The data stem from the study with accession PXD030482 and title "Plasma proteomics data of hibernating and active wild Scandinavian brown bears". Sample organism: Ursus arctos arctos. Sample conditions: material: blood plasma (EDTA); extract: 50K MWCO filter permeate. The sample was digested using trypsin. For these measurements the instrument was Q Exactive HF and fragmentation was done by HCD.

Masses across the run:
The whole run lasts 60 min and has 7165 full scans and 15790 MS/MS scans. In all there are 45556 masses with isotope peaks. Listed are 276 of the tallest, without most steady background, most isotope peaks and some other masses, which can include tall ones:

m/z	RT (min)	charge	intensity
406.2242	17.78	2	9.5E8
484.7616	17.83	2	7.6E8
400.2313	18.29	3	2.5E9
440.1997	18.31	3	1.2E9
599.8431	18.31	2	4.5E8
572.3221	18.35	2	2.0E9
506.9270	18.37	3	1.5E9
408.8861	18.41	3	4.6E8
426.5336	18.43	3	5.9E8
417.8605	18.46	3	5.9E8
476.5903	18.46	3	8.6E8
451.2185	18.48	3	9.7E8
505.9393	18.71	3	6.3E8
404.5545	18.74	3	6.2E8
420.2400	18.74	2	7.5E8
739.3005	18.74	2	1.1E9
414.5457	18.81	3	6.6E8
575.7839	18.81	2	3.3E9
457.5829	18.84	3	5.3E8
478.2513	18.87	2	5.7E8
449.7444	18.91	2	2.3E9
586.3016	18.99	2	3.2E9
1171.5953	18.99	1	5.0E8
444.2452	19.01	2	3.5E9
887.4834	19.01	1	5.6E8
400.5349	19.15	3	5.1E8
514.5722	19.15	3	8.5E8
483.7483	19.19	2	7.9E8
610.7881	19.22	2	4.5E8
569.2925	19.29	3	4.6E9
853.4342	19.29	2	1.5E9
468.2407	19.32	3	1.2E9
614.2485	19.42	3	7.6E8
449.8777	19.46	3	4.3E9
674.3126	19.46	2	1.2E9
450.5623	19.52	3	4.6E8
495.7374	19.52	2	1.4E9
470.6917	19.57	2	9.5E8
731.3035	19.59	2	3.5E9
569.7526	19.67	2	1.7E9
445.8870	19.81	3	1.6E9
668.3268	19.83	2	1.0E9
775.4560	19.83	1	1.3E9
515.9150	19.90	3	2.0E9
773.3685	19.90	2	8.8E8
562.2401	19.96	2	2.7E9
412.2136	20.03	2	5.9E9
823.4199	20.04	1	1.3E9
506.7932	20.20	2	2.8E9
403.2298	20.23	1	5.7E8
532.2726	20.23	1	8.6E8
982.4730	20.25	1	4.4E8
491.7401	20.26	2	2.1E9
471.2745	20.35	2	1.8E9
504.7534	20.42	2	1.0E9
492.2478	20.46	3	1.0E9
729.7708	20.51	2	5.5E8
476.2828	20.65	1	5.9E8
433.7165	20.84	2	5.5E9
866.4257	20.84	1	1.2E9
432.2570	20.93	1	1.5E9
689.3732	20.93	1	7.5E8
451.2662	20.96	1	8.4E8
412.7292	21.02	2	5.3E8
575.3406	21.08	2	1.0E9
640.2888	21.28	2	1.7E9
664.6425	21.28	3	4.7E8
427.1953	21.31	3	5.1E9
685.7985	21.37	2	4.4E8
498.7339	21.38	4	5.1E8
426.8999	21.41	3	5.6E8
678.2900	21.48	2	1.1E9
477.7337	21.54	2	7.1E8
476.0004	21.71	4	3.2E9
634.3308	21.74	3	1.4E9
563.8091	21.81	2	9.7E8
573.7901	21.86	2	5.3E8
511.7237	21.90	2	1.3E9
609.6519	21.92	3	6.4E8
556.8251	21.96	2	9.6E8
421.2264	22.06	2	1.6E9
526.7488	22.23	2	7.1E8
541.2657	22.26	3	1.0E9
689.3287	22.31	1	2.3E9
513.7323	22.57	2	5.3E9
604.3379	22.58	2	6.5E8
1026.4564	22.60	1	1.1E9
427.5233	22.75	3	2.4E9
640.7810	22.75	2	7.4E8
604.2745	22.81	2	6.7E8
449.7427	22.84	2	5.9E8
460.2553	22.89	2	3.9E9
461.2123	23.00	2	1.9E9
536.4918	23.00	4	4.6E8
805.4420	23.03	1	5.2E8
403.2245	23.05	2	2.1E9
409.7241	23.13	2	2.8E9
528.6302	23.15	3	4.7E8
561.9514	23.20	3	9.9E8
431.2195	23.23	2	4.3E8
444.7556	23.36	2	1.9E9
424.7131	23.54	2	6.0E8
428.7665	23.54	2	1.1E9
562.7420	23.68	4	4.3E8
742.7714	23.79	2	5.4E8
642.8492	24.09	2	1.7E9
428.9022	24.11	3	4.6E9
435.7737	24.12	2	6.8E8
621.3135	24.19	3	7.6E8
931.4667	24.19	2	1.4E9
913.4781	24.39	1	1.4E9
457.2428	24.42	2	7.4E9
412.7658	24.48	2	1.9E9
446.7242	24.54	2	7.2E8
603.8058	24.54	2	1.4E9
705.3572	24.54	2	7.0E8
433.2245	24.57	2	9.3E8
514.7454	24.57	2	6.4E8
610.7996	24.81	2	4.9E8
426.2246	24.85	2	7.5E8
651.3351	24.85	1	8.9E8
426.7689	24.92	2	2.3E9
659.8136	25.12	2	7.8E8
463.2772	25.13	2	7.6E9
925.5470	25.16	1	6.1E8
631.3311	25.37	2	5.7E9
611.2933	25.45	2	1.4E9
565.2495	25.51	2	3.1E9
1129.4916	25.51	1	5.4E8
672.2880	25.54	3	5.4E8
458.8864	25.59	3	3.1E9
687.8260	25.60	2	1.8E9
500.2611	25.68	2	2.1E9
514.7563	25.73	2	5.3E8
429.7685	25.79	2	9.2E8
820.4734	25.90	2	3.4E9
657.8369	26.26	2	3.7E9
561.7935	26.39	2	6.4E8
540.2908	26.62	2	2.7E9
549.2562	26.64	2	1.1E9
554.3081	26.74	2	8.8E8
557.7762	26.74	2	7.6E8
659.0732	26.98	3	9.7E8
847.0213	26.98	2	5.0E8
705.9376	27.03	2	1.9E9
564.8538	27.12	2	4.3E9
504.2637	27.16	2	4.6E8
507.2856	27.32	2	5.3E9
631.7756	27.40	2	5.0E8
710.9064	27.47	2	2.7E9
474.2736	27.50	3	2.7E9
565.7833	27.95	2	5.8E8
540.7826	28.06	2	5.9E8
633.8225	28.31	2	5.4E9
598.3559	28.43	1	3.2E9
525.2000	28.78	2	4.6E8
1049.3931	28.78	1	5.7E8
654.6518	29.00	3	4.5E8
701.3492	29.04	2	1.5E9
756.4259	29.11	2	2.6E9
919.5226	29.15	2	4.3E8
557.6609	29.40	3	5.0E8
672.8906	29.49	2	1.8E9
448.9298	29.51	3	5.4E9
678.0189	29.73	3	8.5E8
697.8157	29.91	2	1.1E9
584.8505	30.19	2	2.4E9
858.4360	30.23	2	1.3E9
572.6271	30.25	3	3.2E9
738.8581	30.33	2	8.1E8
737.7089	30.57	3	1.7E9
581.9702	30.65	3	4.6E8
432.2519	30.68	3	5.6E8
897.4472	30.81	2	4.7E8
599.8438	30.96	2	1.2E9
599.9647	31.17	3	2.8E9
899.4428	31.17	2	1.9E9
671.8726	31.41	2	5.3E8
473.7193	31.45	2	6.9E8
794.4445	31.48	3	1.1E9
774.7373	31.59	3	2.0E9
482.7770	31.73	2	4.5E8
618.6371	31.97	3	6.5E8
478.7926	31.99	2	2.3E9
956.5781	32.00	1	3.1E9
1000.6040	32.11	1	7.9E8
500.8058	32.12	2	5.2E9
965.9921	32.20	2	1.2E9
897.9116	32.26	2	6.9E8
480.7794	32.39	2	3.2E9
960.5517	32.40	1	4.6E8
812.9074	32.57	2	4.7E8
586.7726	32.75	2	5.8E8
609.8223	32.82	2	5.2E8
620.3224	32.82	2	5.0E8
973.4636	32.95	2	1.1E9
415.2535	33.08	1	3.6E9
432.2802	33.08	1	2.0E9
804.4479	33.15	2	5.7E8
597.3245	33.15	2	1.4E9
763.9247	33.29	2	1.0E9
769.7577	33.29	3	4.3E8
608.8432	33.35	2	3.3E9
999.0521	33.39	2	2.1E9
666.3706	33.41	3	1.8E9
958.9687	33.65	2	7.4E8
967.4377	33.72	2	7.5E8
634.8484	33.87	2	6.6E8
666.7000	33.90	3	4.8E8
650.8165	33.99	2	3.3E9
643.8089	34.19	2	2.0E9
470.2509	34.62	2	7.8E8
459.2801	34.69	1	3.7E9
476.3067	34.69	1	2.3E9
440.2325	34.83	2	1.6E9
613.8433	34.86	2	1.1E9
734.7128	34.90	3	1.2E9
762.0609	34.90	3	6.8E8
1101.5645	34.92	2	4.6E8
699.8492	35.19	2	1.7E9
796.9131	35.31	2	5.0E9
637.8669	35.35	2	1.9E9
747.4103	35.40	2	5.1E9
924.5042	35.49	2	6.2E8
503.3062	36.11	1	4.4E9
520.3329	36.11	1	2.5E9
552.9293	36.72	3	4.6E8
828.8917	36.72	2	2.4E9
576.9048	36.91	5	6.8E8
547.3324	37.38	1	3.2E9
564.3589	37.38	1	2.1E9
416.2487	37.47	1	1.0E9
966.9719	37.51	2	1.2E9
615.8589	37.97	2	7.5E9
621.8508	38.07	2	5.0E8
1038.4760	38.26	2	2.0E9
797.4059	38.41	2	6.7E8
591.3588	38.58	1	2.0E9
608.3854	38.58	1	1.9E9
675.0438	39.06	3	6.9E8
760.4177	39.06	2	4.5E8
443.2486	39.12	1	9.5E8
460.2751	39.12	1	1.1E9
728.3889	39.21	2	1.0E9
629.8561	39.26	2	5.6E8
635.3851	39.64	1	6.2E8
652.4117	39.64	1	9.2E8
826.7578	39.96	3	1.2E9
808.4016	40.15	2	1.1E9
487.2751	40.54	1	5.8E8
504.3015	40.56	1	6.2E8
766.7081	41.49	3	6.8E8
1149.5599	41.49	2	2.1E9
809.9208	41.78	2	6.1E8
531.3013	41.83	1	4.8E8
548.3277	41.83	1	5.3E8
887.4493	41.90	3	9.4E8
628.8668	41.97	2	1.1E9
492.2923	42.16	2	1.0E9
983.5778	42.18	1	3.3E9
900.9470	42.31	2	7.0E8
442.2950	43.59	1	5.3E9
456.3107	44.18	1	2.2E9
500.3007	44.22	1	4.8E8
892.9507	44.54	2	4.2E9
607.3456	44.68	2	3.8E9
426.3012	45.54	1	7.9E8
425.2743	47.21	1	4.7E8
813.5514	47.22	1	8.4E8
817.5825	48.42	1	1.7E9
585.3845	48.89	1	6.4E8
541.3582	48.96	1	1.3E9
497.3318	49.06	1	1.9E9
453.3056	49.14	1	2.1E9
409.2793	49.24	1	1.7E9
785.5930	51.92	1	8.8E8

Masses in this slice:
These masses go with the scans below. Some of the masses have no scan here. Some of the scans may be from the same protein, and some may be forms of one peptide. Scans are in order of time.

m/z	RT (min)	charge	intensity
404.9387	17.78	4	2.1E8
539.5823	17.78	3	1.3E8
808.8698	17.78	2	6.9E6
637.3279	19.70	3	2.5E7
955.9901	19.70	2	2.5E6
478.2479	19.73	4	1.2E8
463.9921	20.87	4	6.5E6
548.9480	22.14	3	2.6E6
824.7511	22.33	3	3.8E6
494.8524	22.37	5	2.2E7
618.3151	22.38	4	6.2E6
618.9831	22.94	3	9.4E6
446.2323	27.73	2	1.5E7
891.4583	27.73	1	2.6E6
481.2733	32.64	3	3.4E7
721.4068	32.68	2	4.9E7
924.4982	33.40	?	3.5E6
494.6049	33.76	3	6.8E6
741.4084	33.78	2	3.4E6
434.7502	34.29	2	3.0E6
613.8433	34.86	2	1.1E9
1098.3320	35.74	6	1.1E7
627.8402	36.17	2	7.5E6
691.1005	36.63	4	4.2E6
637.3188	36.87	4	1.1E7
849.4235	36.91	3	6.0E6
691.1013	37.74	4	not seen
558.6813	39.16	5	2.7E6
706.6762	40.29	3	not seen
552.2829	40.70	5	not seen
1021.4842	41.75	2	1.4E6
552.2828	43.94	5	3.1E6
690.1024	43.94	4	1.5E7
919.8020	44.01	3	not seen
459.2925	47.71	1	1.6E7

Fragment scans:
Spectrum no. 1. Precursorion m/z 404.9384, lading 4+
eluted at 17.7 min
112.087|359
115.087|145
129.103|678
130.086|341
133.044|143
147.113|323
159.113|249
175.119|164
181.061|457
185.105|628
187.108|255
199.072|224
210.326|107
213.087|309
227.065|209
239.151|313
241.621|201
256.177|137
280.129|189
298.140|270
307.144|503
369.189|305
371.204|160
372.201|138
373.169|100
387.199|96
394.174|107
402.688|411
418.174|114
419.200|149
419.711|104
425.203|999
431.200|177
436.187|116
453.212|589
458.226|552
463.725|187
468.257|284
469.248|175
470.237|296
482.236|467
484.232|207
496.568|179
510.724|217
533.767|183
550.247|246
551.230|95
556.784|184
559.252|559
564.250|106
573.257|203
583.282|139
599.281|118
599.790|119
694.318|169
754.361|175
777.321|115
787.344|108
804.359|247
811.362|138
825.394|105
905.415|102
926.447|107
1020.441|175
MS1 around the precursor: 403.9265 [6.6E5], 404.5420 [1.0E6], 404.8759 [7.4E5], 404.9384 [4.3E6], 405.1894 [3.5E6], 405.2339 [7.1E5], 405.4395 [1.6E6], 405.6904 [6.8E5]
Peptide call: EDVRPDTPRDEC[Carbamidomethyl]K 0.99
From: Serotransferrin (TF, A0A452RUE7, Ursus americanus)
Peaks accounted for: immonium R-NH3 112.087 | y1-H2O 129.103 | y1-NH3 130.086 | immonium C(cam) 133.044 | y1 147.113 | int PD 213.087 | b2-H2O 227.065 | b4-H2O 2+ 241.621 | int VR 256.177 | y2 307.144 | int RPD 369.189 | int DVR 371.204 | y9 3+ 373.169 | y6-NH3 2+ 394.174 | y6 2+ 402.688 | y3-H2O 418.174 | y10 3+ 425.203 | y3 436.187 | y7 2+ 453.212 | y11 3+ 458.226 | int DVRP 468.257 | int RPDT 470.237 | b4-H2O 482.236 | y12 3+ 496.568 | y8 2+ 510.724 | b9 2+ 533.767 | y9-H2O 2+ 550.247 | y9 2+ 559.252 | b6-H2O 694.318 | y6-NH3 787.344 | y6 804.359 | y7 905.415 | y8 1020.441

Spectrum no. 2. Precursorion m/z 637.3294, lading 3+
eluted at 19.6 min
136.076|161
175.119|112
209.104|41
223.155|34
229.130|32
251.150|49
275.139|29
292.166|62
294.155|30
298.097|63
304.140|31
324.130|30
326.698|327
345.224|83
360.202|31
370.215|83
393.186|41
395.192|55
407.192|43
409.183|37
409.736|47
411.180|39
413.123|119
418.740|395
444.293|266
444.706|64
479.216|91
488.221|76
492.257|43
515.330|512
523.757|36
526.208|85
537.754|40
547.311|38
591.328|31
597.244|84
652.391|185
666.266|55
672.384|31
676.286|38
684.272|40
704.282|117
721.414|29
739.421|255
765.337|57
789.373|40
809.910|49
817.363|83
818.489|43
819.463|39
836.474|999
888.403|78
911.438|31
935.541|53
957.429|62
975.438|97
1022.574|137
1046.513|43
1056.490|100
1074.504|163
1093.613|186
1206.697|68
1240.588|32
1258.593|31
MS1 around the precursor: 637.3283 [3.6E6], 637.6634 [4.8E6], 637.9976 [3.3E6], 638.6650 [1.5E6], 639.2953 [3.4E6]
Peptide call: YKDC[Carbamidomethyl]HLASVPSHAVVAR 0.99
From: Serotransferrin (TF, A0A452RUE7, Ursus americanus)
Peaks accounted for: immonium Y 136.076 | y1 175.119 | int HA 209.104 | int HL-CO 223.155 | y2-NH3 229.130 | int HL 251.150 | b2-NH3 275.139 | b2 292.166 | int C[Carbamidomethyl]H 298.097 | y6 2+ 326.698 | y3 345.224 | y7 2+ 370.215 | int PSHA 393.186 | b3 407.192 | b6 2+ 409.183 | y8-H2O 2+ 409.736 | int C[Carbamidomethyl]HL 411.180 | int DC[Carbamidomethyl]H 413.123 | y8 2+ 418.740 | y4 444.293 | b7 2+ 444.706 | b8-H2O 2+ 479.216 | b8 2+ 488.221 | int PSHAV 492.257 | y5 515.330 | int DC[Carbamidomethyl]HL 526.208 | b9 2+ 537.754 | y11 2+ 547.311 | int PSHAVV 591.328 | y6 652.391 | y13 2+ 672.384 | a5 676.286 | b5 704.282 | y7-H2O 721.414 | y7 739.421 | a6 789.373 | y15 2+ 809.910 | b6 817.363 | y8 836.474 | b7 888.403 | y9 935.541 | b8-H2O 957.429 | b8 975.438 | y10 1022.574 | a9 1046.513 | b9-H2O 1056.490 | b9 1074.504 | y11 1093.613 | y12 1206.697 | b11-H2O 1240.588 | b11 1258.593

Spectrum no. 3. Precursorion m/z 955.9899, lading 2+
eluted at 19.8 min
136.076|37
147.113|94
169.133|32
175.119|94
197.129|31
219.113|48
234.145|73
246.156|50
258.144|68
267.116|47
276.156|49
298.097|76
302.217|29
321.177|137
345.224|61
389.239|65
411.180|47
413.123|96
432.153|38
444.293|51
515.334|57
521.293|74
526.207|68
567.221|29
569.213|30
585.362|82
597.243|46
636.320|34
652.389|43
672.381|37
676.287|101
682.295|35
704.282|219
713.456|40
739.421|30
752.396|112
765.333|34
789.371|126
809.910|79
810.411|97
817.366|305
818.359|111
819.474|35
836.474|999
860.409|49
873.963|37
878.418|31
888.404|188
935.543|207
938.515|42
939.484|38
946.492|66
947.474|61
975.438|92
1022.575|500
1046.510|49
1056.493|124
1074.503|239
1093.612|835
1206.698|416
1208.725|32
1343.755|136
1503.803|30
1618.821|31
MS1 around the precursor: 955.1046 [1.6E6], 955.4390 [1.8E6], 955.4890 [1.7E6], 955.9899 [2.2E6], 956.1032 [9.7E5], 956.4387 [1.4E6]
Peptide call: YKDC[Carbamidomethyl]HLASVPSHAVVAR isolated at M+1 0.99
From: Serotransferrin (TF, A0A452RUE7, Ursus americanus)
Peaks accounted for: immonium Y 136.076 | int VP-CO 169.133 | y1 175.119 | int VP 197.129 | y2 246.156 | int ASV 258.144 | int C[Carbamidomethyl]H 298.097 | y3 345.224 | int C[Carbamidomethyl]HL 411.180 | int DC[Carbamidomethyl]H 413.123 | y4 444.293 | y5 515.334 | int DC[Carbamidomethyl]HL 526.207 | b4 567.221 | y6 652.389 | y13 2+ 672.381 | a5 676.287 | b5 704.282 | y7 739.421 | y14 2+ 752.396 | a6 789.371 | y15 2+ 809.910 | y15 2+ M+1 810.411 | b6 817.366 | y8 836.474 | a7 860.409 | y16 2+ 873.963 | b7 888.404 | y9 935.543 | precursor-H2O 2+ 946.492 | b8 975.438 | y10 1022.575 | a9 1046.510 | b9-H2O 1056.493 | b9 1074.503 | y11 1093.612 | y12 1206.698 | y13 1343.755 | y15 1618.821

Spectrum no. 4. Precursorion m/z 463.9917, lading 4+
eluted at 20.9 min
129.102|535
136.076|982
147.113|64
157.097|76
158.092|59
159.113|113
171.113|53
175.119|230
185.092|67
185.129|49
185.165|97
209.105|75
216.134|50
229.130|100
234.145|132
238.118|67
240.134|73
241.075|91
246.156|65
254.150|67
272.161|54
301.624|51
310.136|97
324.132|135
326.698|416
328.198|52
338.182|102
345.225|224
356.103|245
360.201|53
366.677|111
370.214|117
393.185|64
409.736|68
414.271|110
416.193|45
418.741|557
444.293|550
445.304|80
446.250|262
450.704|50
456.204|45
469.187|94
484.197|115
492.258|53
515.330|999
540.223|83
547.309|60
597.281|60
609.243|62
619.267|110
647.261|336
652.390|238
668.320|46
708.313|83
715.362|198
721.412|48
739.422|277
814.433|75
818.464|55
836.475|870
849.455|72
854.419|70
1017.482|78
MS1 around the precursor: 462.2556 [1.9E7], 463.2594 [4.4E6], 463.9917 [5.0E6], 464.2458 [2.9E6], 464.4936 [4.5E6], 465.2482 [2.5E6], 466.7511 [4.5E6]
Compared with scan 2, this peptide measures about 57.03 Da lighter. Recurring here: scan 2's y5, y6, y6 2+, y7, y7 2+, y8, y8 2+ and y11 2+. Moved by the same mass, divided by the ion's charge: scan 2's b5 to 647.261, b7 2+ to 416.193, b9 to 1017.482.
Peptide call: YKDCHLASVPSHAVVAR 0.98
From: Serotransferrin (TF, A0A452RUE7, Ursus americanus)
Peaks accounted for: immonium Y 136.076 | int PS-CO 157.097 | y1-NH3 158.092 | int AV 171.113 | y1 175.119 | int PS 185.092 | int LA 185.129 | int HA 209.105 | y2-NH3 229.130 | int CH 241.075 | y2 246.156 | int LAS-H2O 254.150 | int LAS 272.161 | b5 2+ 324.132 | y6 2+ 326.698 | y3-NH3 328.198 | y3 345.225 | int DCH 356.103 | y7 2+ 370.214 | int PSHA 393.185 | y8-H2O 2+ 409.736 | b7 2+ 416.193 | y8 2+ 418.741 | y4 444.293 | b8-H2O 2+ 450.704 | int DCHL 469.187 | int KDCH 484.197 | int PSHAV 492.258 | y5 515.330 | y11 2+ 547.309 | a5 619.267 | b5 647.261 | y6 652.390 | y7-H2O 721.412 | y7 739.422 | y8-H2O 818.464 | y8 836.475 | b9 1017.482

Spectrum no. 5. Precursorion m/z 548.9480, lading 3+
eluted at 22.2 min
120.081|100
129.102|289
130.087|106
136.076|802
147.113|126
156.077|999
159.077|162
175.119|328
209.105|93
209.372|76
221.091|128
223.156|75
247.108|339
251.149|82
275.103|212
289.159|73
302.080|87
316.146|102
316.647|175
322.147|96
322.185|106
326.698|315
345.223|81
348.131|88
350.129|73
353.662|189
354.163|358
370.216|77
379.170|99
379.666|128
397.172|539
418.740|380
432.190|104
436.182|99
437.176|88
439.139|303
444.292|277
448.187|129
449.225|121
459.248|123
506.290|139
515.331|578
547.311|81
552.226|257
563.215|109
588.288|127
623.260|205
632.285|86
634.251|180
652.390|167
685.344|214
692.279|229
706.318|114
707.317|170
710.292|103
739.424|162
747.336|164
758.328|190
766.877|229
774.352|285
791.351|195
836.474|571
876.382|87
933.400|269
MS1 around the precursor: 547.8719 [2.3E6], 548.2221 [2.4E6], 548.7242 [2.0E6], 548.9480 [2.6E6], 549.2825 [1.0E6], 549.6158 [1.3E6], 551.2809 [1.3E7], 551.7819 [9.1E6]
Compared with scan 4, the neutral mass is about 208.12 Da lighter. Shared peaks include that scan's y5, y6, y6 2+, y7, y7 2+, y8, y8 2+ and y11 2+. Shifted by that mass: that scan's b5 to 439.139 (b3 here).
Peptide call: [Delta:H(2)C(2)]-DC[Carbamidomethyl]HLASVPSHAVVAR 0.85
From: Serotransferrin (TF, A0A452RUE7, Ursus americanus)
Peaks accounted for: y1 175.119 | b2 302.080 | int HLA 322.185 | y6 2+ 326.698 | y3 345.223 | y7 2+ 370.216 | y8 2+ 418.740 | b3 439.139 | y4 444.292 | y5 515.331 | y11 2+ 547.311 | b4 552.226 | b5 623.260 | y6 652.390 | b6-H2O 692.279 | b6 710.292 | y7 739.424 | b7-H2O 791.351 | y8 836.474

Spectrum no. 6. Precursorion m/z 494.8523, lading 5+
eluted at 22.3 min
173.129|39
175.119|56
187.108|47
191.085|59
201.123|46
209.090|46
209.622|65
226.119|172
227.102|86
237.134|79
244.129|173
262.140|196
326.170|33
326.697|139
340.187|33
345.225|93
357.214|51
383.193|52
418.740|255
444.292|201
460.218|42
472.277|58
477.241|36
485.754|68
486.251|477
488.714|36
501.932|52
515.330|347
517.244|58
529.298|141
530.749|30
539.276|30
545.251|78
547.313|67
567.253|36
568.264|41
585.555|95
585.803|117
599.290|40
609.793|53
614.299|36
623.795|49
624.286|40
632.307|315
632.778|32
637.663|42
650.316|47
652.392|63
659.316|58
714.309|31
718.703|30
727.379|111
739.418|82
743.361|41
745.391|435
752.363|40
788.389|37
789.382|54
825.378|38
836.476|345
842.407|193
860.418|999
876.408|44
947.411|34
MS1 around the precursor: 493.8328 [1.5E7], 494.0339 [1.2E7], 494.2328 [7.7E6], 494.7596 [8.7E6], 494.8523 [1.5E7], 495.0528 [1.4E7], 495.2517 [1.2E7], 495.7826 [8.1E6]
Compared with scan 2, this peptide measures about 560.26 Da heavier. Recurring here: scan 2's y4, y5, y6, y6 2+, y7, y8, y8 2+ and y11 2+.
Peptide call: MSVDKYKDC[Carbamidomethyl]HLASVPSHAVVAR 0.90
From: Serotransferrin (TF, A0A452RUE7, Ursus americanus)
Peaks accounted for: y1 175.119 | a2 191.085 | y6 2+ 326.697 | y3 345.225 | y8 2+ 418.740 | y4 444.292 | y14 3+ 501.932 | y5 515.330 | y11 2+ 547.313 | b10 2+ 632.778 | y6 652.392 | y7 739.418 | y8 836.476

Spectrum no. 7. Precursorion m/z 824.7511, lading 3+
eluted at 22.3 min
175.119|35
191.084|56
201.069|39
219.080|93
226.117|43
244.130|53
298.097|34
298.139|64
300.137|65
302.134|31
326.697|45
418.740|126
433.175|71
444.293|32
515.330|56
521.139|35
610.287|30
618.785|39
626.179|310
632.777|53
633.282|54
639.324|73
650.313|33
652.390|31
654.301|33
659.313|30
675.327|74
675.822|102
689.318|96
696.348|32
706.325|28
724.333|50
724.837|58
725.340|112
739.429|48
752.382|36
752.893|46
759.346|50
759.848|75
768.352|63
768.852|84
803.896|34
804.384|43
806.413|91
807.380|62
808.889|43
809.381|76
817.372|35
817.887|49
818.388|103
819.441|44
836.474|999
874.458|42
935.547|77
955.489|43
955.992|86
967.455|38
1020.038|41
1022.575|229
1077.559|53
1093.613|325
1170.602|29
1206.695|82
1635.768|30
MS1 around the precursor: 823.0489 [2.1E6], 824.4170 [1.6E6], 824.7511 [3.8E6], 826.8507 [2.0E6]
Peptide call: MSVDKYKDC[Carbamidomethyl]HLASVPSHAVVAR isolated at M+2 0.99
From: Serotransferrin (TF, A0A452RUE7, Ursus americanus)
Peaks accounted for: y1 175.119 | a2 191.084 | b2-H2O 201.069 | b2 219.080 | int DK 244.130 | int C[Carbamidomethyl]H 298.097 | b3-H2O 300.137 | int SVD 302.134 | y6 2+ 326.697 | y8 2+ 418.740 | b4 433.175 | y4 444.293 | y5 515.330 | b10 2+ 632.777 | b10 2+ M+1 633.282 | y6 652.390 | b11 2+ 689.318 | b6-H2O 706.325 | b6 724.333 | b12 2+ 724.837 | b12 2+ M+1 725.340 | b13-H2O 2+ 759.346 | b13-H2O 2+ M+1 759.848 | b13 2+ 768.352 | b13 2+ M+1 768.852 | b14-H2O 2+ 808.889 | b14-NH3 2+ 809.381 | b14 2+ 817.887 | b14 2+ M+1 818.388 | y8-NH3 819.441 | y8 836.474 | y9 935.547 | y17 2+ 955.489 | y17 2+ M+1 955.992 | b8 967.455 | y10 1022.575 | y11 1093.613 | y12 1206.695

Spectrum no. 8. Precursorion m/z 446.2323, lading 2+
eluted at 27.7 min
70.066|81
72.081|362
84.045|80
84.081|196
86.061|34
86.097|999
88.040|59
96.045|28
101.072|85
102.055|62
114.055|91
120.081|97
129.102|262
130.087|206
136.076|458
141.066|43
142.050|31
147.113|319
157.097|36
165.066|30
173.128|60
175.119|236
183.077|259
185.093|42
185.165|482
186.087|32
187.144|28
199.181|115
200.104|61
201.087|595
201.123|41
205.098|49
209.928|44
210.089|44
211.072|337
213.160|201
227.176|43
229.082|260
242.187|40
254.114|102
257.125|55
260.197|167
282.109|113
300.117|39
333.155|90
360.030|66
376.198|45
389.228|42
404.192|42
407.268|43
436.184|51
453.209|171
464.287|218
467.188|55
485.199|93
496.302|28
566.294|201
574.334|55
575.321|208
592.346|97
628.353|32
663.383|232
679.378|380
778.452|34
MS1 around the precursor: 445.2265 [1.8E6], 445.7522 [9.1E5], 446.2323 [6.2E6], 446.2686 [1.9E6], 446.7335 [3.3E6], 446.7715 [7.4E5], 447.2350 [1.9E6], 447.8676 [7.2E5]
Peptide call: [Delta:H(2)C(2)]-DSAQGFLK 0.85
From: Serotransferrin (TF, A0A452RUE7, Ursus americanus)
Peaks accounted for: immonium Q-NH3 84.045 | immonium K-NH3 84.081 | immonium L/I 86.097 | immonium D 88.040 | immonium Q 101.072 | a1 114.055 | immonium F 120.081 | y1-H2O 129.102 | y1-NH3 130.087 | b1 142.050 | y1 147.113 | int QG 186.087 | int AQ 200.104 | a2 201.087 | int GF 205.098 | b2-H2O 211.072 | b2 229.082 | y2-H2O 242.187 | int AQG 257.125 | y2 260.197 | b3-H2O 282.109 | b3 300.117 | int QGF 333.155 | int AQGF 404.192 | y3 407.268 | y4 464.287 | b5-H2O 467.188 | b5 485.199 | y5-NH3 575.321 | y5 592.346 | y6 663.383

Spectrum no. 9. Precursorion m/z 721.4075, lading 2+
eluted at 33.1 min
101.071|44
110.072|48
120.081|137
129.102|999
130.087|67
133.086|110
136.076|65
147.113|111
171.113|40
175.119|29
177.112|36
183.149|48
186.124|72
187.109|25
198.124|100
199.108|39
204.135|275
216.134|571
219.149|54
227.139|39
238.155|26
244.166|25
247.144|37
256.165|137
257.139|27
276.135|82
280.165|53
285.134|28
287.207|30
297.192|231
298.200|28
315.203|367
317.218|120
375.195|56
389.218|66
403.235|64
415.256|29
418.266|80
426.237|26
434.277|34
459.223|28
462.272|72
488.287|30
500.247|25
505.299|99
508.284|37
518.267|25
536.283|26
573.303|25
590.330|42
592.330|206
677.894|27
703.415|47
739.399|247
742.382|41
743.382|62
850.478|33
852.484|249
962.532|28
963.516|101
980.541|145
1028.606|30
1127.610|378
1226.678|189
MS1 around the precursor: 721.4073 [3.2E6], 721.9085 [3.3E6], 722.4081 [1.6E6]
Peptide call: SKVFQLFSSTLGK 0.99
From: Serotransferrin (TF, A0A452RUE7, Ursus americanus)
Peaks accounted for: immonium Q 101.071 | immonium F 120.081 | y1-H2O 129.102 | y1-NH3 130.087 | y1 147.113 | int LG 171.113 | y2-H2O 186.124 | y2-NH3 187.109 | b2-H2O 198.124 | b2-NH3 199.108 | y2 204.135 | b2 216.134 | int VF-CO 219.149 | int VF 247.144 | int FQ 276.135 | a3 287.207 | b3-H2O 297.192 | b3 315.203 | y3 317.218 | int FQL 389.218 | y4 418.266 | a4 434.277 | b4 462.272 | int VFQL 488.287 | y5 505.299 | int FQLF 536.283 | b5-NH3 573.303 | b5 590.330 | y6 592.330 | y12 2+ 677.894 | b6 703.415 | y7 739.399 | b7 850.478 | y8 852.484 | y9-H2O 962.532 | y9-NH3 963.516 | y9 980.541 | y10 1127.610 | y11 1226.678

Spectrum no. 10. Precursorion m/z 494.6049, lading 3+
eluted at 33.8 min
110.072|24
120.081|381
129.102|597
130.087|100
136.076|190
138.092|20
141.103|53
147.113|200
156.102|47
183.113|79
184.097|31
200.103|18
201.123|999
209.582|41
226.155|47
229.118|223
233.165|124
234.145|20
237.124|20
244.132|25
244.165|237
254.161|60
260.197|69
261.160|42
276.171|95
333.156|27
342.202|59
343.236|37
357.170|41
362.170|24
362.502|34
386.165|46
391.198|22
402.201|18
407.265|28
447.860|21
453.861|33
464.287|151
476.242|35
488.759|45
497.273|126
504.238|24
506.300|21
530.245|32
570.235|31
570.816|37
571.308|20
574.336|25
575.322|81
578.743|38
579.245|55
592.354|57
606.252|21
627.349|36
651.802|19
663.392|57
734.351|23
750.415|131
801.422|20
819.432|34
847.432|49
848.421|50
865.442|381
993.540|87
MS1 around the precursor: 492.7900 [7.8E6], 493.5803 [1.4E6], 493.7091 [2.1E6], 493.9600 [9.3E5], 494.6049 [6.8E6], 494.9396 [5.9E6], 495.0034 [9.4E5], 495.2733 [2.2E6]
Relative to scan 8, this peptide measures about 590.34 Da heavier. The peaks in common include scan 8's y1, y2, y3 and y4. Moved by the same mass: scan 8's b2 to 819.432 (b7 here).
Peptide call: DLLFKDSAQGFLK 0.99
From: Serotransferrin (TF, A0A452RUE7, Ursus americanus)
Peaks accounted for: immonium F 120.081 | y1-H2O 129.102 | y1-NH3 130.087 | y1 147.113 | int AQ 200.103 | a2 201.123 | b2 229.118 | int LF-CO 233.165 | int KD 244.132 | y2 260.197 | int LF 261.160 | int FK 276.171 | int QGF 333.156 | b3 342.202 | int FKD 391.198 | int KDSA 402.201 | y3 407.265 | y4 464.287 | y9-NH3 2+ 488.759 | y9 2+ 497.273 | y5-NH3 575.322 | y11 2+ 627.349 | y7 750.415 | b7-H2O 801.422 | b7 819.432 | y8-H2O 847.432 | y8-NH3 848.421 | y8 865.442 | y9 993.540

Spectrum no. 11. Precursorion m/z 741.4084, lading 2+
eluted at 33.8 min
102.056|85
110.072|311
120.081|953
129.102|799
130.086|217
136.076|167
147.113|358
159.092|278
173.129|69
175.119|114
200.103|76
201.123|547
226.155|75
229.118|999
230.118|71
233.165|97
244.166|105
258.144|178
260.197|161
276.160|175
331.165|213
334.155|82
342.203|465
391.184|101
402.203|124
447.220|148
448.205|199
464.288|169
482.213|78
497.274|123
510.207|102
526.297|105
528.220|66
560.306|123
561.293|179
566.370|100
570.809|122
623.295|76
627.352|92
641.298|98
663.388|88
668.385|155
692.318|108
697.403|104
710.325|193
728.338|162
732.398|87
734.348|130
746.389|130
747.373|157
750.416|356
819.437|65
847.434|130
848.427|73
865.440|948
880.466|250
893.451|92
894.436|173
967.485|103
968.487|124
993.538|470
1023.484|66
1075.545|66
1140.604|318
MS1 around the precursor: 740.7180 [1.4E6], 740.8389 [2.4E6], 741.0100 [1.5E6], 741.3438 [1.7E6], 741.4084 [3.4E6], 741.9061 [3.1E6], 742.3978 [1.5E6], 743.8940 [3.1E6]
Same neutral mass as scan 10, at another charge and at about the same time. Recurring here: that scan's y1, y2, y4, y7, y8, y9, y9 2+ and y11 2+.
Peptide call: DLLFKDSAQGFLK 0.90
From: Serotransferrin (TF, A0A452RUE7, Ursus americanus)
Peaks accounted for: immonium F 120.081 | y1-H2O 129.102 | y1-NH3 130.086 | y1 147.113 | int AQ 200.103 | a2 201.123 | b2 229.118 | y2 260.197 | b3 342.203 | y4 464.288 | y9 2+ 497.274 | y10 2+ 570.809 | y11 2+ 627.352 | y6 663.388 | b6 732.398 | y7 750.416 | b7 819.437 | y8-H2O 847.434 | y8-NH3 848.427 | y8 865.440 | y9 993.538 | b10 1075.545 | y10 1140.604

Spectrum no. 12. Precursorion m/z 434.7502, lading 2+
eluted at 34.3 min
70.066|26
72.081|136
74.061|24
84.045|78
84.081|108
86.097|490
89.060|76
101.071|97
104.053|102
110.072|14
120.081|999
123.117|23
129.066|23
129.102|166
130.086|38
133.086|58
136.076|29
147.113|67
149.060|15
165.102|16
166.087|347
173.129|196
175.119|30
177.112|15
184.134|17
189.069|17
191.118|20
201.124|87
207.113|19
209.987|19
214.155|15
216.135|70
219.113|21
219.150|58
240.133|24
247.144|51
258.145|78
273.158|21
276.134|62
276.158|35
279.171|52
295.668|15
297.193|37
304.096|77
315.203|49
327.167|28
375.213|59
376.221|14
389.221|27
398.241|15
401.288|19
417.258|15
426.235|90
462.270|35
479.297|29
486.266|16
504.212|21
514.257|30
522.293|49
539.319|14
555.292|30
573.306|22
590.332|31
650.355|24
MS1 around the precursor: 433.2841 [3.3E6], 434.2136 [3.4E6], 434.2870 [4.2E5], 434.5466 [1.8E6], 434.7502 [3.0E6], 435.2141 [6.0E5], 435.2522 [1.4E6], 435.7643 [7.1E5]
Compared with scan 9, the neutral mass is about 573.31 Da lighter. The peaks in common include scan 9's b2, b3, b4 and b5. Shifted by that mass: that scan's y7 to 166.087 (y1 here), y8 to 279.171 (y2 here).
Peptide call: SKVFQLF 0.90
From: Serotransferrin (TF, A0A452RUE7, Ursus americanus)
Peaks accounted for: immonium V 72.081 | immonium Q-NH3 84.045 | immonium K-NH3 84.081 | immonium L/I 86.097 | immonium Q 101.071 | immonium F 120.081 | y1 166.087 | b2 216.135 | int VF-CO 219.150 | int VF 247.144 | int FQ 276.134 | y2 279.171 | b5 2+ 295.668 | b3-H2O 297.193 | b3 315.203 | y3-H2O 389.221 | precursor-NH3 2+ 426.235 | b4 462.270 | b5-NH3 573.306 | b5 590.332

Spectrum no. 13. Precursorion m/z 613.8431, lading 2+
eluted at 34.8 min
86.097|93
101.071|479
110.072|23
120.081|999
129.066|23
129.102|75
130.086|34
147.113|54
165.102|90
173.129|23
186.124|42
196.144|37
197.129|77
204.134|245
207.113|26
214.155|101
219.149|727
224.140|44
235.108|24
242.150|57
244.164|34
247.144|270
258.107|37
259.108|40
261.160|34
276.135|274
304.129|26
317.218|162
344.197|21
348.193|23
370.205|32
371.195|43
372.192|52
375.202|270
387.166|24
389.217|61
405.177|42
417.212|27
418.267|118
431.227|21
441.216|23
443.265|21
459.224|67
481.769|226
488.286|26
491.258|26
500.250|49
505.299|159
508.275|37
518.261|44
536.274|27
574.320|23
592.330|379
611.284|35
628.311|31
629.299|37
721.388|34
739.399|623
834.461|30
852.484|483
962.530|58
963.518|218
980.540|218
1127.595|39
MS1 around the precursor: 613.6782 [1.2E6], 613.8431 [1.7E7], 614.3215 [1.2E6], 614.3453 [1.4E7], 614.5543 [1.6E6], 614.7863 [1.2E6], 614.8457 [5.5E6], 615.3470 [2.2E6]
Against scan 9, this peptide measures about 215.13 Da lighter. The peaks in common include that scan's y2, y3, y4, y5, y6, y7, y8 and y9. Moved by the same mass: that scan's b4 to 247.144 (b2 here), b5 to 375.202 (b3 here), b6 to 488.286 (b4 here).
Peptide call: VFQLFSSTLGK 0.99
From: Serotransferrin (TF, A0A452RUE7, Ursus americanus)
Peaks accounted for: immonium L/I 86.097 | immonium Q 101.071 | immonium F 120.081 | y1-H2O 129.102 | y1-NH3 130.086 | y1 147.113 | y2-H2O 186.124 | y2 204.134 | int FS-CO 207.113 | int QL-CO 214.155 | a2 219.149 | int FS 235.108 | int QL 242.150 | b2 247.144 | int LF 261.160 | int FQ 276.135 | y3 317.218 | int LFS 348.193 | y7 2+ 370.205 | b3 375.202 | int FQL 389.217 | y4 418.267 | y9-H2O 2+ 481.769 | b4 488.286 | y5 505.299 | y6-H2O 574.320 | y6 592.330 | y7-H2O 721.388 | y7 739.399 | y8 852.484 | y9-H2O 962.530 | y9-NH3 963.518 | y9 980.540

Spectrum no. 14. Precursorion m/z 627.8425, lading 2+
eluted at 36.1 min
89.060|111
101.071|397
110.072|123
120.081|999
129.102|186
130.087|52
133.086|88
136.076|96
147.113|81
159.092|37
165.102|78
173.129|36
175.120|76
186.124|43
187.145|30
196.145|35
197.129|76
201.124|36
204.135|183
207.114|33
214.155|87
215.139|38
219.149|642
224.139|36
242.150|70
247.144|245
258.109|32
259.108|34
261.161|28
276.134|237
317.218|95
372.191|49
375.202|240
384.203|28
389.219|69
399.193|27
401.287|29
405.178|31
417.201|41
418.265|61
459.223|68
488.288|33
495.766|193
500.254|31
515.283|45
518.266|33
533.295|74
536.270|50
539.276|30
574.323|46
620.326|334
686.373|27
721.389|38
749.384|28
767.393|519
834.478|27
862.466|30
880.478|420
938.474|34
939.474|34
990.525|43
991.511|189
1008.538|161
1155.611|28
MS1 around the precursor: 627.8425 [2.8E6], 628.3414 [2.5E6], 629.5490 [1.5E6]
Relative to scan 13, this peptide measures about 28.00 Da heavier. The peaks in common include scan 13's b2, b3, b4, y1, y2, y3 and y4. Moved by the same mass, divided by the ion's charge: that scan's y5 to 533.295, y6 to 620.326, y7 to 767.393, y7 2+ to 384.203, y8 to 880.478.
Peptide call: VFQLFSS[Formyl]TLGK 0.85
From: Serotransferrin (TF, A0A452RUE7, Ursus americanus)
Peaks accounted for: immonium Q 101.071 | immonium F 120.081 | y1-H2O 129.102 | y1-NH3 130.087 | y1 147.113 | y2-H2O 186.124 | int TL-CO 187.145 | int TL-H2O 197.129 | y2 204.135 | int QL-CO 214.155 | int TL 215.139 | a2 219.149 | int QL 242.150 | b2 247.144 | int LF 261.161 | int FQ 276.134 | y3 317.218 | b3 375.202 | y7 2+ 384.203 | int FQL 389.219 | int SS[Formyl]TL 417.201 | y4 418.265 | b4 488.288 | y9-H2O 2+ 495.766 | y5-H2O 515.283 | y5 533.295 | y6 620.326 | y7-H2O 749.384 | y7 767.393 | y8-H2O 862.466 | y8 880.478 | b8 938.474 | b8 M+1 939.474 | y9-H2O 990.525 | y9-NH3 991.511 | y9 1008.538 | y10 1155.611

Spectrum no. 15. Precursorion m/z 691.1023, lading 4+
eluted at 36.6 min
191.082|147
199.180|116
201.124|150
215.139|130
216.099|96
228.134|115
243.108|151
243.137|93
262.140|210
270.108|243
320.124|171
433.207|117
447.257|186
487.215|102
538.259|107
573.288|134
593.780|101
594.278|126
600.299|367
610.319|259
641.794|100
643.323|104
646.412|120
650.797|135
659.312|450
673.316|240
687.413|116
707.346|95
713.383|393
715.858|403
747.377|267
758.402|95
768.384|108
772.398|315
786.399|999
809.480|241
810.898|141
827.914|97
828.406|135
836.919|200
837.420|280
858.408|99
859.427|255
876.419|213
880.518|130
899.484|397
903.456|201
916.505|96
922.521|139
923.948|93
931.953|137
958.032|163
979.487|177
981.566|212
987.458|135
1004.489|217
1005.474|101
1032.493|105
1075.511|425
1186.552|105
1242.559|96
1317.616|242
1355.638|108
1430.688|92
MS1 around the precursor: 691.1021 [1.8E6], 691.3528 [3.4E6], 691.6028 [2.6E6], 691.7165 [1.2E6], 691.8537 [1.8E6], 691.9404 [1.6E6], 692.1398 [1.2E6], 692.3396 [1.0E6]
Peptide call: SVGGKEDLIW[Trp->Kynurenin]ELLNQAQEHYGKDK 0.90
From: Serotransferrin (TF, A0A452RUE7, Ursus americanus)
Peaks accounted for: int LN 228.134 | int NQ 243.108 | y2 262.140 | int W[Trp->Kynurenin]E 320.124 | int IW[Trp->Kynurenin]E 433.207 | y4 447.257 | y9 2+ 538.259 | y10-NH3 2+ 593.780 | y10-NH3 2+ M+1 594.278 | y5 610.319 | y11-NH3 2+ 650.797 | y11 2+ 659.312 | b7 673.316 | y12-NH3 2+ 707.346 | y12 2+ 715.858 | y6 747.377 | a8 758.402 | b8-H2O 768.384 | y13 2+ 772.398 | b8 786.399 | y14-H2O 2+ 827.914 | y14-NH3 2+ 828.406 | y14 2+ 836.919 | y14 2+ M+1 837.420 | y7-H2O 858.408 | y7 876.419 | b9 899.484 | y15 2+ 931.953 | y16-H2O 2+ 979.487 | y8-NH3 987.458 | y8 1004.489 | y9 1075.511 | y10-NH3 1186.552 | y11 1317.616 | y12 1430.688

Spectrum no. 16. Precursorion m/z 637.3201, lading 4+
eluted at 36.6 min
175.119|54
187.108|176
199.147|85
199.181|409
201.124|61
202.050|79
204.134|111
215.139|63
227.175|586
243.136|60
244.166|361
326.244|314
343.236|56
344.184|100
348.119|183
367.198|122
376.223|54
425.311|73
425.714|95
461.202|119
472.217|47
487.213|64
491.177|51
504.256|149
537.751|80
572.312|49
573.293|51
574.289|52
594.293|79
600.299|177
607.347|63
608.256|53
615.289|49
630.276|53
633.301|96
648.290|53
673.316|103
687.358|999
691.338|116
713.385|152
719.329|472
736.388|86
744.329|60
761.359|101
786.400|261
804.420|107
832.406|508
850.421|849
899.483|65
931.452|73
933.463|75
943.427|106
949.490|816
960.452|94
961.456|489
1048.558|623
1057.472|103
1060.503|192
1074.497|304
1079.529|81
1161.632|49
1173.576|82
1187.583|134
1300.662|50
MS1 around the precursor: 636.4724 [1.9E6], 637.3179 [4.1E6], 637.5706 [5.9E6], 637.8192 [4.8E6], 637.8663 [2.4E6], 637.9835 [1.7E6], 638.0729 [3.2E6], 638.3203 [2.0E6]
Compared with scan 15, this peptide measures about 215.13 Da lighter. Shared peaks include that scan's b7, b8 and b9.
Peptide call: SVGGKEDLIW[Dioxidation]ELLNQAQEHYGK 0.85
From: Serotransferrin (TF, A0A452RUE7, Ursus americanus)
Peaks accounted for: b2 187.108 | y2 204.134 | y3 367.198 | int IW[Dioxidation]E 461.202 | y8-NH3 2+ 472.217 | y4 504.256 | y9 2+ 537.751 | int LIW[Dioxidation]E 574.289 | y10 2+ 594.293 | y5-H2O 615.289 | y5 633.301 | b7 673.316 | y6-NH3 744.329 | y6 761.359 | b8 786.400 | b9 899.483 | y8-NH3 943.427 | y8 960.452 | y9-NH3 1057.472 | y9 1074.497 | y10 1187.583 | y11 1300.662

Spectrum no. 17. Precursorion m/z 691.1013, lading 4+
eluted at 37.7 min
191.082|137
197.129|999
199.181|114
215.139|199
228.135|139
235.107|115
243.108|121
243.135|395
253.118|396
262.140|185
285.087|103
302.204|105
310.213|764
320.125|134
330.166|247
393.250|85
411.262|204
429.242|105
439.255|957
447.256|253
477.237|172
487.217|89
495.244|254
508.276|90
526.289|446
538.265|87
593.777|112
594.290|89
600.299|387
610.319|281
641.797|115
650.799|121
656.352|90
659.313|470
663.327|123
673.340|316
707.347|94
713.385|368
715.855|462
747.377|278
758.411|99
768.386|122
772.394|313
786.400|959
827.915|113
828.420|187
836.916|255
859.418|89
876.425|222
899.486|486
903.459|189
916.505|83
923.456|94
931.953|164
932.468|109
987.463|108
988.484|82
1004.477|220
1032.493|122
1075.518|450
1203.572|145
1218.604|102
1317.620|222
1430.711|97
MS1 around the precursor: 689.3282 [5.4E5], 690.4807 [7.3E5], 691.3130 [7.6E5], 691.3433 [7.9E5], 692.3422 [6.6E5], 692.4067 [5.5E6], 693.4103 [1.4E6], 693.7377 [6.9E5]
The same precursor as scan 15. The peaks in common include scan 15's y9 2+, y11, y11 2+, y12, y12 2+, y13 2+, y14 2+ and y15 2+.
Peptide call: SVGGKEDLIW[Trp->Kynurenin]ELLNQAQEHYGKDK 0.90
From: Serotransferrin (TF, A0A452RUE7, Ursus americanus)
Peaks accounted for: int EL-CO 215.139 | int LN 228.135 | int NQ 243.108 | int EL 243.135 | y2 262.140 | int W[Trp->Kynurenin]E 320.125 | b5 429.242 | y4 447.256 | y9 2+ 538.265 | y10-NH3 2+ 593.777 | y5 610.319 | y11-NH3 2+ 650.799 | y11 2+ 659.313 | y12-NH3 2+ 707.347 | y12 2+ 715.855 | y6 747.377 | b8-H2O 768.386 | y13 2+ 772.394 | b8 786.400 | y14-H2O 2+ 827.915 | y14-H2O 2+ M+1 828.420 | y14 2+ 836.916 | y7 876.425 | b9 899.486 | y15 2+ 931.953 | y8-NH3 987.463 | y16 2+ 988.484 | y8 1004.477 | y9 1075.518 | y10 1203.572 | b11 1218.604 | y11 1317.620 | y12 1430.711

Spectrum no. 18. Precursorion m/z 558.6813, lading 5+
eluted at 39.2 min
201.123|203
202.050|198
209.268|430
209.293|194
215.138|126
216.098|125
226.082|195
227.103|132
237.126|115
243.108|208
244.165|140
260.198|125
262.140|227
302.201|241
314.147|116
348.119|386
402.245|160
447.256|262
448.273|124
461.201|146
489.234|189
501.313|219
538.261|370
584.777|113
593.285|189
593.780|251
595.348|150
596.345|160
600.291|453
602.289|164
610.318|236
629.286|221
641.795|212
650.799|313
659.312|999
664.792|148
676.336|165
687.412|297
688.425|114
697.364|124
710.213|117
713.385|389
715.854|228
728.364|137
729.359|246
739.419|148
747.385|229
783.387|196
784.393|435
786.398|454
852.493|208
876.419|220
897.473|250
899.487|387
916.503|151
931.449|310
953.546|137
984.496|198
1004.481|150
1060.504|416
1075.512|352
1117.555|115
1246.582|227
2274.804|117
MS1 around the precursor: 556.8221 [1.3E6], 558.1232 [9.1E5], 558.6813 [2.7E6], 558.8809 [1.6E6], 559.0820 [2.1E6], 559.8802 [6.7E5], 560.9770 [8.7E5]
Compared with scan 16, the neutral mass is about 243.12 Da heavier. Recurring here: scan 16's b8 and b9. Shifted by that mass: that scan's y2 to 447.256 (y4 here), y3 to 610.318 (y5 here), y4 to 747.385 (y6 here), y5 to 876.419 (y7 here), y6 to 1004.481 (y8 here).
Peptide call: SVGGKEDLIW[Dioxidation]ELLNQAQEHYGKDK 0.90
From: Serotransferrin (TF, A0A452RUE7, Ursus americanus)
Peaks accounted for: y2 262.140 | int NQA 314.147 | y4 447.256 | int IW[Dioxidation]E 461.201 | y9 2+ 538.261 | y5-NH3 593.285 | y10-NH3 2+ 593.780 | y10 2+ 602.289 | y5 610.318 | y11-NH3 2+ 650.799 | y11 2+ 659.312 | y12 2+ 715.854 | b13-NH3 2+ 728.364 | y6-H2O 729.359 | y6 747.385 | b8 786.398 | y7 876.419 | b9 899.487 | y8 1004.481 | y9 1075.512 | b10 1117.555 | b11 1246.582

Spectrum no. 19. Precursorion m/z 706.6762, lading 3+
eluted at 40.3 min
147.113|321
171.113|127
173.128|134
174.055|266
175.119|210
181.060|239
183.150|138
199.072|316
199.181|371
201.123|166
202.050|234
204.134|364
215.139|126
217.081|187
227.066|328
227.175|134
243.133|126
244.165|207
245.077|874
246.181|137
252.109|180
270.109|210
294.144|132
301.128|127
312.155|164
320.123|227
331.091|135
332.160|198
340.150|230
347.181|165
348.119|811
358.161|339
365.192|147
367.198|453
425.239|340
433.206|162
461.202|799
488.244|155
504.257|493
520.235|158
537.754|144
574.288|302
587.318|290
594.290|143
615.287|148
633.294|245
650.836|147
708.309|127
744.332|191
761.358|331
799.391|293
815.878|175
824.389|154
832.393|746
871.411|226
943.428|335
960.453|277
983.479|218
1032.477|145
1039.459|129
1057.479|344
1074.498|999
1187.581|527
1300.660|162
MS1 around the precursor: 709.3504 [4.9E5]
Against scan 16, the neutral mass is about 428.24 Da lighter. The peaks in common include that scan's y5, y6, y8, y9, y9 2+, y10, y10 2+ and y11. Moved by the same mass: that scan's b7 to 245.077 (b2 here), b8 to 358.161 (b3 here).
Peptide call: EDLIW[Dioxidation]ELLNQAQEHYGK 0.90
From: Serotransferrin (TF, A0A452RUE7, Ursus americanus)
Peaks accounted for: y1 147.113 | int LI-CO 199.181 | y2 204.134 | int EL-CO 215.139 | a2 217.081 | b2-H2O 227.066 | int LI 227.175 | int EL 243.133 | b2 245.077 | int HY 301.128 | int W[Dioxidation]E-CO 320.123 | int IW[Dioxidation] 332.160 | b3-H2O 340.150 | int W[Dioxidation]E 348.119 | b3 358.161 | y3 367.198 | int IW[Dioxidation]E 461.202 | y4 504.257 | y9 2+ 537.754 | int LIW[Dioxidation]E 574.288 | y10 2+ 594.290 | y5-H2O 615.287 | y5 633.294 | y11 2+ 650.836 | y6-NH3 744.332 | y6 761.358 | y13-NH3 2+ 815.878 | y13 2+ 824.389 | y7 832.393 | y8-NH3 943.428 | y8 960.453 | y9-NH3 1057.479 | y9 1074.498 | y10 1187.581 | y11 1300.660

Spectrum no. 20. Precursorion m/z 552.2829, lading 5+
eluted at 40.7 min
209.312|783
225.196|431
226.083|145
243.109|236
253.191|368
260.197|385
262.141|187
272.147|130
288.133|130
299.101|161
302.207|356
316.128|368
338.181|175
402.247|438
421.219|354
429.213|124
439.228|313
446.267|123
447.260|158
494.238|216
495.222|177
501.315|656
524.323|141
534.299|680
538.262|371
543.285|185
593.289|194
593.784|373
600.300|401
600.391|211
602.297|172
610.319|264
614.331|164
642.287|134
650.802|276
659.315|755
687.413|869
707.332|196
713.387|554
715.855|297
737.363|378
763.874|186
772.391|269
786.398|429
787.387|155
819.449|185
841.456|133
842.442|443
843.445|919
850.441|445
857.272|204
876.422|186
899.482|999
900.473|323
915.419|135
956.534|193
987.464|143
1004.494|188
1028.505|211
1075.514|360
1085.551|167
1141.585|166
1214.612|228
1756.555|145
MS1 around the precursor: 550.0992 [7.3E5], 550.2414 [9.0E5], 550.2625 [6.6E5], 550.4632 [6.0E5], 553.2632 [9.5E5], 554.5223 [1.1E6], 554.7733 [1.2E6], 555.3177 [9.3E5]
Relative to scan 17, this peptide measures about 4.00 Da lighter. The peaks in common include scan 17's y5, y7, y8, y9, y9 2+, y11 2+, y12 2+ and y13 2+. Moved by the same mass: that scan's b11 to 1214.612.
Peptide call: SVGGKEDLIWELLNQAQEHYGKDK 0.99
From: Serotransferrin (TF, A0A452RUE7, Ursus americanus)
Peaks accounted for: y2 262.141 | int IWE 429.213 | y4 447.260 | y8-NH3 2+ 494.238 | y9 2+ 538.262 | b10 2+ 543.285 | y5-NH3 593.289 | y10-NH3 2+ 593.784 | y10 2+ 602.297 | y5 610.319 | y11-NH3 2+ 650.802 | y11 2+ 659.315 | y12-NH3 2+ 707.332 | y12 2+ 715.855 | y13-NH3 2+ 763.874 | y13 2+ 772.391 | b8 786.398 | y7 876.422 | b9 899.482 | y8-NH3 987.464 | y8 1004.494 | y9 1075.514 | b10 1085.551 | b11 1214.612

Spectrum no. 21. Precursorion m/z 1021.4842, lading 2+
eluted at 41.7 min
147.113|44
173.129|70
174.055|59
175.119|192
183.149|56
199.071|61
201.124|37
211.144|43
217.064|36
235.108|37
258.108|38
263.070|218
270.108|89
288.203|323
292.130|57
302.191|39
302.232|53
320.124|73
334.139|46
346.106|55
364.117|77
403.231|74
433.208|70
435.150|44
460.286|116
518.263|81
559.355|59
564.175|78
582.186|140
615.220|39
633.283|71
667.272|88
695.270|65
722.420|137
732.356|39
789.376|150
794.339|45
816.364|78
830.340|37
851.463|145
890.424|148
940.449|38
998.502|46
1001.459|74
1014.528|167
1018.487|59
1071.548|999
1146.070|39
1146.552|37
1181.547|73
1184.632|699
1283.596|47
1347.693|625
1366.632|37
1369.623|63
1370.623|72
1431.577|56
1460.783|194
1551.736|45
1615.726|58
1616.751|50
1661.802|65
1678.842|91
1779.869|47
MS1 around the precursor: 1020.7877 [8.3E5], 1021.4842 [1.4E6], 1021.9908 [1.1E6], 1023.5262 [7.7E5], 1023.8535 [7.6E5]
Peptide call: M[Oxidation]DTW[Dioxidation]LYLGYEYVTALR 0.90
From: Serotransferrin (TF, A0A452RUE7, Ursus americanus)
Peaks accounted for: int VT-CO 173.129 | y1 175.119 | b2-CH4SO 199.071 | int VT 201.124 | b2 263.070 | y2 288.203 | int TW[Dioxidation]-CO 292.130 | int TW[Dioxidation] 320.124 | b3-H2O 346.106 | b3 364.117 | int TW[Dioxidation]L 433.208 | int DTW[Dioxidation] 435.150 | y4 460.286 | y5 559.355 | b4-H2O 564.175 | b4 582.186 | a5 667.272 | b5 695.270 | y6 722.420 | b6-CH4SO 794.339 | y7 851.463 | y8 1014.528 | y9 1071.548 | y10 1184.632 | y11 1347.693 | y12 1460.783 | y13 1678.842

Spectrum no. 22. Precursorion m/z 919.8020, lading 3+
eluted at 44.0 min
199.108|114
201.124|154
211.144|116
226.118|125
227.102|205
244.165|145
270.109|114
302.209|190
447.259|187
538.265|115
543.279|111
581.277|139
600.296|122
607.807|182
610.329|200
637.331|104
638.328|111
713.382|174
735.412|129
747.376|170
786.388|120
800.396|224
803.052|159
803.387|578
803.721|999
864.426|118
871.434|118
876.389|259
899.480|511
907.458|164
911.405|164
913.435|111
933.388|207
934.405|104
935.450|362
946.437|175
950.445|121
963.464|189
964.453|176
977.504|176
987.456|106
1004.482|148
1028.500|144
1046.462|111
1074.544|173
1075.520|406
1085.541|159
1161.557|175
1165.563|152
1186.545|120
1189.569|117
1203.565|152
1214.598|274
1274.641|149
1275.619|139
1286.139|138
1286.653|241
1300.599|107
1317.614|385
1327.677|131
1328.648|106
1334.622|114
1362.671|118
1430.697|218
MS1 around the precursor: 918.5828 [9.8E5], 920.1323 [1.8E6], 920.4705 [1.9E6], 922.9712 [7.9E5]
The same neutral mass as scan 20, in a different charge state, but 3 min later. The peaks in common include that scan's b9, b10 2+, b11, y4, y5, y8, y9 and y9 2+.
Peptide call: SVGGKEDLIWELLNQAQEHYGKDK 0.99
From: Serotransferrin (TF, A0A452RUE7, Ursus americanus)
Peaks accounted for: b3-H2O 226.118 | y4 447.259 | y9 2+ 538.265 | b10 2+ 543.279 | b11 2+ 607.807 | y5 610.329 | y6 747.376 | b8 786.388 | b9 899.480 | y16-H2O 2+ 977.504 | y8-NH3 987.456 | y8 1004.482 | b19 2+ 1074.544 | y9 1075.520 | y10-NH3 1186.545 | y10 1203.565 | b11 1214.598 | y22 2+ 1286.139 | y11-NH3 1300.599 | y11 1317.614 | b12 1327.677 | y12 1430.697

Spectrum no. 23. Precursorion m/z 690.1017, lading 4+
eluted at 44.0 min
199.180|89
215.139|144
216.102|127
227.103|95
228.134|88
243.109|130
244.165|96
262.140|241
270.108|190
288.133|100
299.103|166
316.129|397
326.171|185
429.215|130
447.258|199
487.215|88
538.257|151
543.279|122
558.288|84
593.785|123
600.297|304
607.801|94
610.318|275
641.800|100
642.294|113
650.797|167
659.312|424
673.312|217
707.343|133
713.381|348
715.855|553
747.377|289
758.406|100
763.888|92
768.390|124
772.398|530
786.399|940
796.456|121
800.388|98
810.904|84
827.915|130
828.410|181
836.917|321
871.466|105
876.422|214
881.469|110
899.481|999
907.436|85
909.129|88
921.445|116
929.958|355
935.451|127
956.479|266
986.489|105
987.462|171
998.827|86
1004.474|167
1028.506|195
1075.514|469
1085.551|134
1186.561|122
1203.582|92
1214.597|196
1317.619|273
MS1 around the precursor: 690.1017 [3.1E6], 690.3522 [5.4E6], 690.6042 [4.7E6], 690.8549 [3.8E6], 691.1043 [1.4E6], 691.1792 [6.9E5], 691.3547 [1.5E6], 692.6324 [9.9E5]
Same neutral mass as scan 20, in a different charge state, but 3 min later. Shared peaks include that scan's y5, y7, y8, y9, y9 2+, y11 2+, y12 2+ and y13 2+.
Peptide call: SVGGKEDLIWELLNQAQEHYGKDK 0.99
From: Serotransferrin (TF, A0A452RUE7, Ursus americanus)
Peaks accounted for: int LN 228.134 | int NQ 243.109 | y2 262.140 | int WE-CO 288.133 | int WE 316.129 | int IWE 429.215 | y4 447.258 | y9 2+ 538.257 | b10 2+ 543.279 | b6 558.288 | y10-NH3 2+ 593.785 | b11 2+ 607.801 | y5 610.318 | y11-NH3 2+ 650.797 | y11 2+ 659.312 | b7 673.312 | y12-NH3 2+ 707.343 | y12 2+ 715.855 | y6 747.377 | a8 758.406 | y13-NH3 2+ 763.888 | b8-H2O 768.390 | y13 2+ 772.398 | b8 786.399 | y14-H2O 2+ 827.915 | y14-NH3 2+ 828.410 | y14 2+ 836.917 | y7 876.422 | b9-H2O 881.469 | b9 899.481 | y15-NH3 2+ 921.445 | y15 2+ 929.958 | y16 2+ 986.489 | y8-NH3 987.462 | y8 1004.474 | y9 1075.514 | b10 1085.551 | y10-NH3 1186.561 | y10 1203.582 | b11 1214.597 | y11 1317.619

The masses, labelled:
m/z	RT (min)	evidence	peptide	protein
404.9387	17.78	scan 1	EDVRPDTPRDEC[Carbamidomethyl]K	Serotransferrin (A0A452RUE7)
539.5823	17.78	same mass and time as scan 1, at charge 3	EDVRPDTPRDEC[Carbamidomethyl]K	Serotransferrin (A0A452RUE7)
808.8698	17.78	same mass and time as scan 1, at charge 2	EDVRPDTPRDEC[Carbamidomethyl]K	Serotransferrin (A0A452RUE7)
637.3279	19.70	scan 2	YKDC[Carbamidomethyl]HLASVPSHAVVAR	Serotransferrin (A0A452RUE7)
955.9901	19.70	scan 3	YKDC[Carbamidomethyl]HLASVPSHAVVAR isolated at M+1	Serotransferrin (A0A452RUE7)
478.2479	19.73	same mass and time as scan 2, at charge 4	YKDC[Carbamidomethyl]HLASVPSHAVVAR	Serotransferrin (A0A452RUE7)
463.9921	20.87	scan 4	YKDCHLASVPSHAVVAR	Serotransferrin (A0A452RUE7)
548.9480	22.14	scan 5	[Delta:H(2)C(2)]-DC[Carbamidomethyl]HLASVPSHAVVAR	Serotransferrin (A0A452RUE7)
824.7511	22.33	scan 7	MSVDKYKDC[Carbamidomethyl]HLASVPSHAVVAR isolated at M+2	Serotransferrin (A0A452RUE7)
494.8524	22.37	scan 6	MSVDKYKDC[Carbamidomethyl]HLASVPSHAVVAR	Serotransferrin (A0A452RUE7)
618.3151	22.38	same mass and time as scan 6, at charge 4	MSVDKYKDC[Carbamidomethyl]HLASVPSHAVVAR	Serotransferrin (A0A452RUE7)
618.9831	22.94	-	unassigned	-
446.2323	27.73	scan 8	[Delta:H(2)C(2)]-DSAQGFLK	Serotransferrin (A0A452RUE7)
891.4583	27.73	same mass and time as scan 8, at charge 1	[Delta:H(2)C(2)]-DSAQGFLK	Serotransferrin (A0A452RUE7)
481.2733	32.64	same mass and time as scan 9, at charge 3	SKVFQLFSSTLGK	Serotransferrin (A0A452RUE7)
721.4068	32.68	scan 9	SKVFQLFSSTLGK	Serotransferrin (A0A452RUE7)
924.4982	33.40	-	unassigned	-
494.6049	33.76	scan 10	DLLFKDSAQGFLK	Serotransferrin (A0A452RUE7)
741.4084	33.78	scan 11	DLLFKDSAQGFLK	Serotransferrin (A0A452RUE7)
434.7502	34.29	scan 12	SKVFQLF	Serotransferrin (A0A452RUE7)
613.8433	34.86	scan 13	VFQLFSSTLGK	Serotransferrin (A0A452RUE7)
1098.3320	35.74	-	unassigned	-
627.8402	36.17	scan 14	VFQLFSS[Formyl]TLGK	Serotransferrin (A0A452RUE7)
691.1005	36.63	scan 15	SVGGKEDLIW[Trp->Kynurenin]ELLNQAQEHYGKDK	Serotransferrin (A0A452RUE7)
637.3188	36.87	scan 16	SVGGKEDLIW[Dioxidation]ELLNQAQEHYGK	Serotransferrin (A0A452RUE7)
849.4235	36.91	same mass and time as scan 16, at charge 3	SVGGKEDLIW[Dioxidation]ELLNQAQEHYGK	Serotransferrin (A0A452RUE7)
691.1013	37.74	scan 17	SVGGKEDLIW[Trp->Kynurenin]ELLNQAQEHYGKDK	Serotransferrin (A0A452RUE7)
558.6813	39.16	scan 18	SVGGKEDLIW[Dioxidation]ELLNQAQEHYGKDK	Serotransferrin (A0A452RUE7)
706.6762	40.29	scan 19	EDLIW[Dioxidation]ELLNQAQEHYGK	Serotransferrin (A0A452RUE7)
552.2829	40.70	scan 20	SVGGKEDLIWELLNQAQEHYGKDK	Serotransferrin (A0A452RUE7)
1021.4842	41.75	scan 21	M[Oxidation]DTW[Dioxidation]LYLGYEYVTALR	Serotransferrin (A0A452RUE7)
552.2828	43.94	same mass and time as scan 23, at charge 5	SVGGKEDLIWELLNQAQEHYGKDK	Serotransferrin (A0A452RUE7)
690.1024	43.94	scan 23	SVGGKEDLIWELLNQAQEHYGKDK	Serotransferrin (A0A452RUE7)
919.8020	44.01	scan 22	SVGGKEDLIWELLNQAQEHYGKDK	Serotransferrin (A0A452RUE7)
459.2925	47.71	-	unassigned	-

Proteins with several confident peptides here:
- Scans 1, 2, 3, 4, 5, 6, 7, 8, 9, 10, 11, 12, 13, 14, 15, 16, 17, 18, 19, 20, 21, 22 and 23: 13 peptides of Serotransferrin (TF, A0A452RUE7, Ursus americanus). These scans cover residues 258-329, 334-349 and 353-365 of its 709 residues.